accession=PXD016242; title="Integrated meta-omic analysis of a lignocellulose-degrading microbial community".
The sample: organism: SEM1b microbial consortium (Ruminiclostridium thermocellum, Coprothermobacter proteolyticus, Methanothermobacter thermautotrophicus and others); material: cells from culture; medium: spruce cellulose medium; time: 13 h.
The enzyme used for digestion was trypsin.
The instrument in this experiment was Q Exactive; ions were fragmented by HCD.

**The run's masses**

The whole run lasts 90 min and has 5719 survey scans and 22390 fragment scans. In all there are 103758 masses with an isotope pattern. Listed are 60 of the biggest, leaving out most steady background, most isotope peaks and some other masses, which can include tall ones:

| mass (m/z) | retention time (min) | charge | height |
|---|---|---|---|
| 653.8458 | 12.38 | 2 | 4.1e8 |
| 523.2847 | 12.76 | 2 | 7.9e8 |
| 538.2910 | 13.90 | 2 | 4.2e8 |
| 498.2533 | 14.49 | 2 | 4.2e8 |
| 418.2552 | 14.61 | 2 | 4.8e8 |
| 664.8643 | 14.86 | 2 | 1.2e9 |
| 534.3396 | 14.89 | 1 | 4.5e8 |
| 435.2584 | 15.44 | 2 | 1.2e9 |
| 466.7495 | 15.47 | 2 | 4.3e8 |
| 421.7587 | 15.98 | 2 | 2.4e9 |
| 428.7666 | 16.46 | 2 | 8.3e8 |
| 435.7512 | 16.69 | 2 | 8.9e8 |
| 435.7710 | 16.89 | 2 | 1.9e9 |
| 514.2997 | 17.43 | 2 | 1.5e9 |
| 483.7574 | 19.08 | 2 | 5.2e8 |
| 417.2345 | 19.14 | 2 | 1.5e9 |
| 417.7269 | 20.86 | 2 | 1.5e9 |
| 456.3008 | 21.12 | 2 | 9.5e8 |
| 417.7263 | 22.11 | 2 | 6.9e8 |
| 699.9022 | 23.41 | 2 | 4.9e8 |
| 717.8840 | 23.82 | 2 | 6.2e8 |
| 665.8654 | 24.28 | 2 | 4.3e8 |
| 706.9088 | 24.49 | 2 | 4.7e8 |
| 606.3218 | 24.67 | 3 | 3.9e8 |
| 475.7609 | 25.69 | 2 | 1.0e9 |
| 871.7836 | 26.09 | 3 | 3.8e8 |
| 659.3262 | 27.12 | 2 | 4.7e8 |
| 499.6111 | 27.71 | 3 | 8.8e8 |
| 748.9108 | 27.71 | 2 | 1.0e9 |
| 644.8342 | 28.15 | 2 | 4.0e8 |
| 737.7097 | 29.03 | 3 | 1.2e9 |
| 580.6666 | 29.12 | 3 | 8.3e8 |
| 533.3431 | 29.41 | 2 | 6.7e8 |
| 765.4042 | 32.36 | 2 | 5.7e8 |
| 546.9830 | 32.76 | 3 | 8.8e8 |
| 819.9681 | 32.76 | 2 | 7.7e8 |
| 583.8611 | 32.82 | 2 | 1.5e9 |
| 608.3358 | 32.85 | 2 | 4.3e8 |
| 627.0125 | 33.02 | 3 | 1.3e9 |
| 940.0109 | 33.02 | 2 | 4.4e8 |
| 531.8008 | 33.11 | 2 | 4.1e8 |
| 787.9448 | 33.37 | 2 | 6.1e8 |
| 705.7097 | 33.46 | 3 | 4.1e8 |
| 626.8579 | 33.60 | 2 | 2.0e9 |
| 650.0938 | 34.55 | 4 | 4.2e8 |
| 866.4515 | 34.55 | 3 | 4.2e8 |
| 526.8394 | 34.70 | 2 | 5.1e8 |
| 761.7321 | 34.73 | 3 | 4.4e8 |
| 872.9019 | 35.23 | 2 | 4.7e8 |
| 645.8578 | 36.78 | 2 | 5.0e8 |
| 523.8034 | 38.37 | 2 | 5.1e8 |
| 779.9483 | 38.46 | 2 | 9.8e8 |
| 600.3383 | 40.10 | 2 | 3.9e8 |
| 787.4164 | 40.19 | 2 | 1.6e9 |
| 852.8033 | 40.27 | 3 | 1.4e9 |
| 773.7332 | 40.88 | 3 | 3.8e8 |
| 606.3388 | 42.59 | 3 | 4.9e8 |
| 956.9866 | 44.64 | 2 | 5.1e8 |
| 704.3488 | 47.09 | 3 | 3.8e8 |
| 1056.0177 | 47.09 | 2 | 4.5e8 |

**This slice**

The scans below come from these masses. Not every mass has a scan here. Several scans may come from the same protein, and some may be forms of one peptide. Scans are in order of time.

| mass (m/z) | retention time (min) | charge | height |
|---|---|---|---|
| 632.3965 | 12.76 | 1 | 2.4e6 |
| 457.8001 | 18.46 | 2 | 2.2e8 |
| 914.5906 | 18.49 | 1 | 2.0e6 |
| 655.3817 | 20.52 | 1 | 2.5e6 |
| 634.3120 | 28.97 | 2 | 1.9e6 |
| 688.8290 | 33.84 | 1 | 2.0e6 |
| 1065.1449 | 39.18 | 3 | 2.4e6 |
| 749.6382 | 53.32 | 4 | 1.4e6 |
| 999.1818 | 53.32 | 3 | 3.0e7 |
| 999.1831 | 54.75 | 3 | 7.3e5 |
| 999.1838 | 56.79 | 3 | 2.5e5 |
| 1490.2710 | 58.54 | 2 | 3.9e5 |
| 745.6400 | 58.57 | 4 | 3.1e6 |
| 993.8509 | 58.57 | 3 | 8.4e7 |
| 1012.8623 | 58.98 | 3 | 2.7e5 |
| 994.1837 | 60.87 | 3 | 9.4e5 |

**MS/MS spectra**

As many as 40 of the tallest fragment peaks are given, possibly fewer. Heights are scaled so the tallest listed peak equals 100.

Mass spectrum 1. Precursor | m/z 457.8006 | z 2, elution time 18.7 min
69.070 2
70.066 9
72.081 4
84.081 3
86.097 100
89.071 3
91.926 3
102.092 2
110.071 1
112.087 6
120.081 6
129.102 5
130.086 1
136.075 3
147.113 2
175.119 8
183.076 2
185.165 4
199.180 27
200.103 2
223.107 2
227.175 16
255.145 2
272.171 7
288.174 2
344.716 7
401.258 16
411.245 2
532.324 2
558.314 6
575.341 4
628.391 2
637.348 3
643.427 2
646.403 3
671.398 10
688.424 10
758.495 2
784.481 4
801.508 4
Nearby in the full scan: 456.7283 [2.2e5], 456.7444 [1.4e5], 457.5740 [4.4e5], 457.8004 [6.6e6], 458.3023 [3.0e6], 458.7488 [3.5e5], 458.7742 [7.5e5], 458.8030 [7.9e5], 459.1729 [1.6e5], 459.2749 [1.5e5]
Candidates:
1. ILLFRPR	99%
From: Branched-chain-amino-acid aminotransferase (Cthe_0856, A3DDR1, Acetivibrio thermocellus)
Annotation: 86.097: imm L/I, 199.180: a2, 227.175: b2, 401.258: y6(2+), 671.398: y5-NH3, 688.424: y5, 70.066: imm P, 175.119: y1, 344.716: y5(2+), 272.171: y2, 120.081: imm F, 112.087: imm R-NH3, 558.314: y4-NH3, 784.481: y6-NH3, 575.341: y4, 801.508: y6, 255.145: y2-NH3, 288.174: y4(2+), 411.245: y3-NH3, 643.427: b5

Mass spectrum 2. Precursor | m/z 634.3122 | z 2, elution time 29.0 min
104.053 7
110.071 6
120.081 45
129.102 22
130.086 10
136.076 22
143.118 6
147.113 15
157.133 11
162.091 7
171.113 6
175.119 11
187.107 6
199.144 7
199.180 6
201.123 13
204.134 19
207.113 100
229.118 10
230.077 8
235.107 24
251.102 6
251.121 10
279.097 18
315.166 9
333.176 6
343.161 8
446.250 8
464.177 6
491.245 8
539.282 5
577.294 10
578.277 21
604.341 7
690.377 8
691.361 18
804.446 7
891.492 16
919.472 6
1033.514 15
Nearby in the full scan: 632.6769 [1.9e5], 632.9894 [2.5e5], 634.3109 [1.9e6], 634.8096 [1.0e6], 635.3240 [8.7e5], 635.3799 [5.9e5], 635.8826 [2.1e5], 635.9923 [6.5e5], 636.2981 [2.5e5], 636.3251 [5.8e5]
Candidates:
1. IDVDFAVEAC(cam)K picked at isotope +1	45%
2. AVDGVSFSVDSGK	25%
From: Branched-chain-amino-acid aminotransferase (Cthe_0856, A3DDR1, Acetivibrio thermocellus), if the peptide is right
Annotation (top candidate): 120.081: imm F, 129.102: y1-H2O, 147.113: y1, 201.123: a2, 229.118: b2, 130.086: y1-NH3

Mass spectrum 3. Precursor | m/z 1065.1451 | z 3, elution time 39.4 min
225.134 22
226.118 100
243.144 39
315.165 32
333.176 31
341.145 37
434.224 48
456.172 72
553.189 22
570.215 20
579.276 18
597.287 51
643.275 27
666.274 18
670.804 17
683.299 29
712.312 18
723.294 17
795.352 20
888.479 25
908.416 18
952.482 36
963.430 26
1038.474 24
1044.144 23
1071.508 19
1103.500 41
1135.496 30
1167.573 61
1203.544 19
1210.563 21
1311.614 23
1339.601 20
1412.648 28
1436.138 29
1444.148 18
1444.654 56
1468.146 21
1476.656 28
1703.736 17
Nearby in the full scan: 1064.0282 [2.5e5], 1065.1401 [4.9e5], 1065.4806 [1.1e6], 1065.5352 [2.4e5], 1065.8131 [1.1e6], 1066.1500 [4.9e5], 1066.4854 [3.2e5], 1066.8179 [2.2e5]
Candidates:
1. NKPDQDNLGFGQIFTDHM(ox)FIM(ox)DYTEGK	60%
From: Branched-chain-amino-acid aminotransferase (Cthe_0856, A3DDR1, Acetivibrio thermocellus), if the peptide is right
Annotation: 226.118: b2-NH3, 456.172: PDQD internal, 597.287: y5, 434.224: y4, 243.144: b2, 341.145: b6-NH3(2+), 315.165: y3-H2O, 333.176: y3, 683.299: PDQDNL internal, 225.134: b2-H2O, 795.352: y7-CH4SO, 570.215: PDQDN internal, 1339.601: y11-CH4SO, 712.312: y6, 579.276: y5-H2O, 908.416: b8-NH3

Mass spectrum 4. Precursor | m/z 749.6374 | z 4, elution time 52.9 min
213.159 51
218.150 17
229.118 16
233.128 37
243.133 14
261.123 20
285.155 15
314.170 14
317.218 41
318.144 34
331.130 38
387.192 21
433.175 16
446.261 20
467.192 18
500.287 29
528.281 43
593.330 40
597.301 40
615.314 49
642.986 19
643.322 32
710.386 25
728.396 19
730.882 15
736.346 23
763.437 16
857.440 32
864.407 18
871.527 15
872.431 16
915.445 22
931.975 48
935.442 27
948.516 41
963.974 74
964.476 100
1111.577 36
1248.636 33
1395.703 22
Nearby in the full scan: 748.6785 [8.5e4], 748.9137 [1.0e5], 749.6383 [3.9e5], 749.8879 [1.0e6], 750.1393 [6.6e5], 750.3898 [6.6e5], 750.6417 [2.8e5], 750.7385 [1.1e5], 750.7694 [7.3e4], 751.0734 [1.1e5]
Candidates:
1. IVPYGPLSLEPSTM(ox)VFHYGQAVFEGLK	90%
From: Branched-chain-amino-acid aminotransferase (Cthe_0856, A3DDR1, Acetivibrio thermocellus)
Annotation: 964.476: y17(2+) 13C, 963.974: y17(2+), 213.159: b2, 615.314: PYGPLS internal, 931.975: y17-CH4SO(2+), 528.281: PYGPL internal, 948.516: y9, 317.218: y3, 593.330: y5, 1111.577: y10, 318.144: PYG internal, 1248.636: y11, 643.322: y17(3+) 13C, 915.445: y16(2+), 1395.703: y12, 446.261: y4, 642.986: y17(3+), 433.175: PSTM(ox) internal, 763.437: y7

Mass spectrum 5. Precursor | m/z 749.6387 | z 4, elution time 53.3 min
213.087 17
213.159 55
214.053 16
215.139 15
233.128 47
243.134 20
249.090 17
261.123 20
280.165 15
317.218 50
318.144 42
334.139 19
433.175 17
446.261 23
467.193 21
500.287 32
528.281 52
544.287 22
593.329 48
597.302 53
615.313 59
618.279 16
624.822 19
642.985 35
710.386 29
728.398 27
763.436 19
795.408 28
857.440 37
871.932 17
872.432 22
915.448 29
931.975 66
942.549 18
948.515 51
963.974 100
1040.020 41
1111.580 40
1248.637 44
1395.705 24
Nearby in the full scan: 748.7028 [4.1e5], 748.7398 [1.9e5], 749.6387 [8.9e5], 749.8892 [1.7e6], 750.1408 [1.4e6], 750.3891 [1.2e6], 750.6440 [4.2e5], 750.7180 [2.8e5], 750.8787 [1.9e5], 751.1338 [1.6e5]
Same precursor as scan 4 and at about the same time. The peaks in common include that scan's y7, y9, y10, y11, y12, y16(2+), y17(2+) and y17(3+).
Candidates:
1. IVPYGPLSLEPSTM(ox)VFHYGQAVFEGLK	90%
From: Branched-chain-amino-acid aminotransferase (Cthe_0856, A3DDR1, Acetivibrio thermocellus)
Annotation: 963.974: y17(2+), 931.975: y17-CH4SO(2+), 615.313: PYGPLS internal, 213.159: b2, 528.281: PYGPL internal, 948.515: y9, 317.218: y3, 593.329: y5, 233.128: PY-CO internal, 1248.637: y11, 318.144: PYG internal, 1111.580: y10, 642.985: y17(3+), 915.448: y16(2+), 1395.705: y12, 446.261: y4, 872.432: y15(2+) 13C, 261.123: PY internal, 243.134: LE internal, 624.822: y11(2+), 334.139: FEG internal, 763.436: y7, 871.932: y15(2+), 433.175: PSTM(ox) internal, 249.090: TM(ox) internal, 215.139: LE-CO internal

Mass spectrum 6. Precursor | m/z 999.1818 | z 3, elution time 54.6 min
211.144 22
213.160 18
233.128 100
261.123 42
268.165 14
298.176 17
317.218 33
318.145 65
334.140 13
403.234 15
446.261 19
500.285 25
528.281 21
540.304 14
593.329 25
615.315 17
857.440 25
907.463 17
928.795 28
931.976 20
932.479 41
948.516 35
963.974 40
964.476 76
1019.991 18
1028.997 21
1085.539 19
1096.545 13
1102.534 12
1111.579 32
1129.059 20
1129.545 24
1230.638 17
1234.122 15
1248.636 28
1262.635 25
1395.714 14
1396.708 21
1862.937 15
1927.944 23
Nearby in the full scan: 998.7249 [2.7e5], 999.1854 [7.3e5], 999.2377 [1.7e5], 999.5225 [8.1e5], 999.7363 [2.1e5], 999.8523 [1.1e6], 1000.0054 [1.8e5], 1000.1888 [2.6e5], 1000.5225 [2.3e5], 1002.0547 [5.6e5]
Same neutral mass as scan 5, at another charge. Recurring here: scan 5's y3, y4, y5, y9, y10, y11, y12 and y17(2+).
Candidates:
1. IVPYGPLSLEPSTM(ox)VFHYGQAVFEGLK	90%
From: Branched-chain-amino-acid aminotransferase (Cthe_0856, A3DDR1, Acetivibrio thermocellus)
Annotation: 964.476: y17(2+) 13C, 318.145: PYG internal, 932.479: y17-CH4SO(2+) 13C, 963.974: y17(2+), 948.516: y9, 317.218: y3, 1111.579: y10, 1248.636: y11, 593.329: y5, 1396.708: y12 13C, 528.281: PYGPL internal, 931.976: y17-CH4SO(2+), 446.261: y4, 213.160: b2, 1019.991: y18-NH3(2+), 615.315: PYGPLS internal, 298.176: PLS internal, 1862.937: y17-CH4SO, 1395.714: y12, 268.165: GPL internal, 540.304: PLSLE internal, 334.140: FEG internal

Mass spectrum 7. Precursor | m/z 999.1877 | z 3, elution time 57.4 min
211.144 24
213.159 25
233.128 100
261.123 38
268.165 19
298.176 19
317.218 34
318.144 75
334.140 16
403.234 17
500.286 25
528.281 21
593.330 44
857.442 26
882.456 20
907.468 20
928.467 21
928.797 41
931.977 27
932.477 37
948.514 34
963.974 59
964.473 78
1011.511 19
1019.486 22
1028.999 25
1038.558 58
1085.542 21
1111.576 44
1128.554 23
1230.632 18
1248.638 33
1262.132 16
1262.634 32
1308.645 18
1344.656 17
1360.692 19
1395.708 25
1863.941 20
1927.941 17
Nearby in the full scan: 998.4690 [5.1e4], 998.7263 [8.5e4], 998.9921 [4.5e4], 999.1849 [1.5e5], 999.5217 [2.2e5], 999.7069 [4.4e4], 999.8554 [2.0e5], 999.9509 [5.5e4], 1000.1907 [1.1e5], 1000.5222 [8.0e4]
The same neutral mass as scan 5, in a different charge state, but 4 min later. The peaks in common include that scan's b2, y3, y5, y9, y10, y11, y12 and y17(2+).
Candidates:
1. IVPYGPLSLEPSTM(ox)VFHYGQAVFEGLK	90%
From: Branched-chain-amino-acid aminotransferase (Cthe_0856, A3DDR1, Acetivibrio thermocellus)
Annotation: 964.473: y17(2+) 13C, 318.144: PYG internal, 963.974: y17(2+), 1111.576: y10, 593.330: y5, 928.797: y25(3+) 13C, 932.477: y17-CH4SO(2+) 13C, 948.514: y9, 317.218: y3, 1248.638: y11, 1262.634: y23(2+) 13C, 931.977: y17-CH4SO(2+), 213.159: b2, 1395.708: y12, 1128.554: y20(2+), 1019.486: y18-H2O(2+), 528.281: PYGPL internal, 928.467: y25(3+), 268.165: GPL internal, 298.176: PLS internal, 1230.632: y11-H2O, 334.140: FEG internal, 1262.132: y23(2+)

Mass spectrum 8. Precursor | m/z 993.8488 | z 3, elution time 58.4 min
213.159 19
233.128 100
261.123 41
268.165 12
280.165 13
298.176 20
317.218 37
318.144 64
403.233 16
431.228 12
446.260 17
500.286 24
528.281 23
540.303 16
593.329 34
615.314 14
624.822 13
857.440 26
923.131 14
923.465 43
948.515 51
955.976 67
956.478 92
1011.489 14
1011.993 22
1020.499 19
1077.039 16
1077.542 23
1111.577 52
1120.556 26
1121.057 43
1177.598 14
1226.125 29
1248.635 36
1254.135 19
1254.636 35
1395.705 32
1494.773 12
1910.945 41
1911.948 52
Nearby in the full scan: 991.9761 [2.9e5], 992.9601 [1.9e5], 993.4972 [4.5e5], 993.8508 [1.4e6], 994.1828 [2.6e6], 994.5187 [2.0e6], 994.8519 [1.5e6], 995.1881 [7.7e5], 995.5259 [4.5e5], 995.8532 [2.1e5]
Against scan 4, the neutral mass is about 16.00 Da lighter. Shared peaks include scan 4's b2, y3, y4, y5, y9, y10, y11 and y12. Shifted by that mass, divided by the ion's charge: that scan's y17(2+) to 955.976.
Candidates:
1. IVPYGPLSLEPSTMVFHYGQAVFEGLK	99%
From: Branched-chain-amino-acid aminotransferase (Cthe_0856, A3DDR1, Acetivibrio thermocellus)
Annotation: 233.128: PY-CO internal, 956.478: y17(2+) 13C, 955.976: y17(2+), 318.144: PYG internal, 1911.948: y17 13C, 1111.577: y10, 948.515: y9, 1121.057: y20(2+) 13C, 923.465: y25(3+) 13C, 1910.945: y17, 261.123: PY internal, 317.218: y3, 1248.635: y11, 1254.636: y23(2+) 13C, 593.329: y5, 1395.705: y12, 1120.556: y20(2+), 1077.542: y19(2+) 13C, 528.281: PYGPL internal, 1011.993: y18-NH3(2+), 298.176: PLS internal, 213.159: b2, 1020.499: y18(2+), 1254.135: y23(2+), 446.260: y4, 1077.039: y19(2+), 540.303: PLSLE internal, 1011.489: y18-H2O(2+), 923.131: y25(3+), 615.314: PYGPLS internal, 624.822: y11(2+), 280.165: PLS-H2O internal, 431.228: YGPL internal, 1494.773: y13, 268.165: GPL internal

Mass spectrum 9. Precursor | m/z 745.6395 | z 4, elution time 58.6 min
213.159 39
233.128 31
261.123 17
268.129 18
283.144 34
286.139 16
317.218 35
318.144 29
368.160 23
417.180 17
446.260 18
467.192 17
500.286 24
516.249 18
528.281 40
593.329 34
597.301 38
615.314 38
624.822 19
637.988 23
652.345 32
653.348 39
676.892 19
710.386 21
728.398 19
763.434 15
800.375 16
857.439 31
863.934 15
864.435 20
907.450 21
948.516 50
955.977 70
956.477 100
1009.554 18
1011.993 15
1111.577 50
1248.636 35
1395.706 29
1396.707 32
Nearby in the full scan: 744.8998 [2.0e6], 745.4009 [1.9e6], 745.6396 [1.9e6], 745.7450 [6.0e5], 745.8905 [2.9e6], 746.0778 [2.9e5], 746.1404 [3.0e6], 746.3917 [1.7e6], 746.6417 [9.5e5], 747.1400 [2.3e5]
Same neutral mass as scan 8, at another charge and at about the same time. Recurring here: scan 8's y4, y5, y9, y10, y11, y11(2+), y12 and y17(2+).
Candidates:
1. IVPYGPLSLEPSTMVFHYGQAVFEGLK	90%
From: Branched-chain-amino-acid aminotransferase (Cthe_0856, A3DDR1, Acetivibrio thermocellus)
Annotation: 956.477: y17(2+) 13C, 955.977: y17(2+), 1111.577: y10, 948.516: y9, 528.281: PYGPL internal, 213.159: b2, 615.314: PYGPLS internal, 1248.636: y11, 317.218: y3, 593.329: y5, 1396.707: y12 13C, 318.144: PYG internal, 1395.706: y12, 907.450: y16(2+), 864.435: y15(2+) 13C, 624.822: y11(2+), 446.260: y4, 268.129: PST-H2O internal, 516.249: PSTMV internal, 417.180: PSTM internal, 286.139: PST internal, 863.934: y15(2+), 1011.993: y18-NH3(2+), 763.434: y7

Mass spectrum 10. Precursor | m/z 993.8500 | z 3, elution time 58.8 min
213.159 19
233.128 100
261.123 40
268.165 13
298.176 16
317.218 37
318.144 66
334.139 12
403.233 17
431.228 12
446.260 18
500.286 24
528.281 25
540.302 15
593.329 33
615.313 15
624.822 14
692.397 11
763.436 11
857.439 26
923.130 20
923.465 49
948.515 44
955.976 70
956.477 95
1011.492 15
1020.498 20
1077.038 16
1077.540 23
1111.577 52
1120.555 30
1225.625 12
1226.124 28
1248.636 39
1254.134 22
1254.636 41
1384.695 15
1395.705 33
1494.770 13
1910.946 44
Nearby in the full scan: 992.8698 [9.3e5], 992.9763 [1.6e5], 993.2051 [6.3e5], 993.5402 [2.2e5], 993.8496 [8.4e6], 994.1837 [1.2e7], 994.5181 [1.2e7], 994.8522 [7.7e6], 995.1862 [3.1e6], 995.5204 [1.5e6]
Same neutral mass as scan 9, at another charge and at about the same time. Shared peaks include scan 9's y5, y7, y9, y10, y11, y11(2+), y12 and y17(2+).
Candidates:
1. IVPYGPLSLEPSTMVFHYGQAVFEGLK	99%
From: Branched-chain-amino-acid aminotransferase (Cthe_0856, A3DDR1, Acetivibrio thermocellus)
Annotation: 233.128: PY-CO internal, 956.477: y17(2+) 13C, 955.976: y17(2+), 318.144: PYG internal, 1111.577: y10, 923.465: y25(3+) 13C, 948.515: y9, 1910.946: y17, 1254.636: y23(2+) 13C, 261.123: PY internal, 1248.636: y11, 317.218: y3, 593.329: y5, 1395.705: y12, 1120.555: y20(2+), 1226.124: y22(2+) 13C, 528.281: PYGPL internal, 1077.540: y19(2+) 13C, 1254.134: y23(2+), 923.130: y25(3+), 1020.498: y18(2+), 213.159: b2, 446.260: y4, 298.176: PLS internal, 1077.038: y19(2+), 615.313: PYGPLS internal, 540.302: PLSLE internal, 1011.492: y18-H2O(2+), 624.822: y11(2+), 268.165: GPL internal, 1494.770: y13, 1225.625: y22(2+), 334.139: FEG internal, 431.228: YGPL internal, 763.436: y7, 692.397: y6

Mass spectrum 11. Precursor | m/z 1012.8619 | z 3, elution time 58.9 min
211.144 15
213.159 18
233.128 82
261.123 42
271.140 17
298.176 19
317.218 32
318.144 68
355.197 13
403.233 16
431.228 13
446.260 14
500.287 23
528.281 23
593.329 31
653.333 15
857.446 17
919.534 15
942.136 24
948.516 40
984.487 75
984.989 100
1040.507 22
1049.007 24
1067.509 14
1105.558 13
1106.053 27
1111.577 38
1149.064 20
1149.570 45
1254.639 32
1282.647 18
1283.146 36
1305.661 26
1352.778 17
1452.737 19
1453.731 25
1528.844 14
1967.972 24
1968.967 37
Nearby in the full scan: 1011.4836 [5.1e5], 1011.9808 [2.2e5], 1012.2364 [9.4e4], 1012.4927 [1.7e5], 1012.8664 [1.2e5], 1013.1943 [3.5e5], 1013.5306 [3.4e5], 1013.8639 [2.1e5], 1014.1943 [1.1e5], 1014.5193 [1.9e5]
Relative to scan 9, this peptide measures about 57.03 Da heavier. The peaks in common include scan 9's b2, y3, y4, y5, y9 and y10. Shifted by that mass, divided by the ion's charge: that scan's y11 to 1305.661, y11(2+) to 653.333, y12 to 1452.737, y17(2+) to 984.487.
Candidates:
1. IVPYGPLSLEPSTMVFH(cam)YGQAVFEGLK	90%
From: Branched-chain-amino-acid aminotransferase (Cthe_0856, A3DDR1, Acetivibrio thermocellus)
Annotation: 984.989: y17(2+) 13C, 984.487: y17(2+), 318.144: PYG internal, 1149.570: y20(2+) 13C, 948.516: y9, 1111.577: y10, 1968.967: y17 13C, 1283.146: y23(2+) 13C, 317.218: y3, 593.329: y5, 1106.053: y19(2+) 13C, 1305.661: y11, 1453.731: y26-NH3(2+), 942.136: y25(3+), 1049.007: y18(2+), 1967.972: y17, 528.281: PYGPL internal, 1149.064: y20(2+), 1452.737: y12, 298.176: PLS internal, 1282.647: y23(2+), 213.159: b2, 653.333: y11(2+), 446.260: y4, 431.228: YGPL internal, 355.197: GPLS internal, 1105.558: y19(2+)

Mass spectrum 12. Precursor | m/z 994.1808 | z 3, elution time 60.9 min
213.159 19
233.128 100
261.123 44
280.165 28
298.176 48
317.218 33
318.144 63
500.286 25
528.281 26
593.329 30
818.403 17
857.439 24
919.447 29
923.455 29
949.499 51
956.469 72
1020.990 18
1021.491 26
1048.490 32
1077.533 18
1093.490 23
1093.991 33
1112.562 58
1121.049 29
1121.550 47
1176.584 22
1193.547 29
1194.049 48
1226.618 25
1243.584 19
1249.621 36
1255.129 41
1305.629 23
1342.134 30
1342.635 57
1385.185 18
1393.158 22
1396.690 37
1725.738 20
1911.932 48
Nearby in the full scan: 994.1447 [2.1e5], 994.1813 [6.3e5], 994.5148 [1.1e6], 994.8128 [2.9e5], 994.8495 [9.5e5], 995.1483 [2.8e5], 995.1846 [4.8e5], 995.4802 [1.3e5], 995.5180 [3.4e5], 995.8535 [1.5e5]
Relative to scan 9, this peptide measures about 0.99 Da heavier. Recurring here: that scan's b2, y3 and y5. Moved by the same mass, divided by the ion's charge: scan 9's y9 to 949.499, y10 to 1112.562, y11 to 1249.621, y12 to 1396.690, y17(2+) to 956.469.
Candidates:
1. IVPYGPLSLEPSTMVFHYGQ(deam)AVFEGLK	85%
From: Branched-chain-amino-acid aminotransferase (Cthe_0856, A3DDR1, Acetivibrio thermocellus)
Annotation: 956.469: y17(2+), 318.144: PYG internal, 1112.562: y10, 949.499: y9, 298.176: PLS internal, 1911.932: y17, 1121.550: y20(2+) 13C, 1396.690: y12, 1249.621: y11, 317.218: y3, 593.329: y5, 1121.049: y20(2+), 923.455: y25(3+), 280.165: PLS-H2O internal, 528.281: PYGPL internal, 1021.491: y18(2+) 13C, 213.159: b2, 1077.533: y19(2+), 1020.990: y18(2+)

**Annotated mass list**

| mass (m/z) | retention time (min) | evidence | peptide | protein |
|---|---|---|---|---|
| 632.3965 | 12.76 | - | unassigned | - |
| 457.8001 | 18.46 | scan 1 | ILLFRPR | Branched-chain-amino-acid aminotransferase (A3DDR1) |
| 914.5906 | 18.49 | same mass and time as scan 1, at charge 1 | ILLFRPR | Branched-chain-amino-acid aminotransferase (A3DDR1) |
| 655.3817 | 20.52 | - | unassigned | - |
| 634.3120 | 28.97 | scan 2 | IDVDFAVEAC(cam)K picked at isotope +1 (only a guess) | Branched-chain-amino-acid aminotransferase (A3DDR1), if the peptide is right |
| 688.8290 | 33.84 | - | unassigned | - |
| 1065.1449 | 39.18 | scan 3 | NKPDQDNLGFGQIFTDHM(ox)FIM(ox)DYTEGK (uncertain) | Branched-chain-amino-acid aminotransferase (A3DDR1), if the peptide is right |
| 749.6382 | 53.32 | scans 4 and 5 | IVPYGPLSLEPSTM(ox)VFHYGQAVFEGLK | Branched-chain-amino-acid aminotransferase (A3DDR1) |
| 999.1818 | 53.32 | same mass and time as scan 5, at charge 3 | IVPYGPLSLEPSTM(ox)VFHYGQAVFEGLK | Branched-chain-amino-acid aminotransferase (A3DDR1) |
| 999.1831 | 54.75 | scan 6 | IVPYGPLSLEPSTM(ox)VFHYGQAVFEGLK | Branched-chain-amino-acid aminotransferase (A3DDR1) |
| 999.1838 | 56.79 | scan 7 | IVPYGPLSLEPSTM(ox)VFHYGQAVFEGLK | Branched-chain-amino-acid aminotransferase (A3DDR1) |
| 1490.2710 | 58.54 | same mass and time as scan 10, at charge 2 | IVPYGPLSLEPSTMVFHYGQAVFEGLK | Branched-chain-amino-acid aminotransferase (A3DDR1) |
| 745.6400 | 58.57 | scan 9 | IVPYGPLSLEPSTMVFHYGQAVFEGLK | Branched-chain-amino-acid aminotransferase (A3DDR1) |
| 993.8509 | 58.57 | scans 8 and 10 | IVPYGPLSLEPSTMVFHYGQAVFEGLK | Branched-chain-amino-acid aminotransferase (A3DDR1) |
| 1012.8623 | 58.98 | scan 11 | IVPYGPLSLEPSTMVFH(cam)YGQAVFEGLK | Branched-chain-amino-acid aminotransferase (A3DDR1) |
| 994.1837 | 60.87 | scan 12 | IVPYGPLSLEPSTMVFHYGQ(deam)AVFEGLK | Branched-chain-amino-acid aminotransferase (A3DDR1) |

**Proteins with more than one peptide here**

- Scans 1, 4, 5, 6, 7, 8, 9, 10, 11 and 12: 2 peptides of Branched-chain-amino-acid aminotransferase (Cthe_0856, A3DDR1, Acetivibrio thermocellus). These scans cover residues 48-74 and 83-89 of its 356 residues. Scans 2 and 3 may belong here too.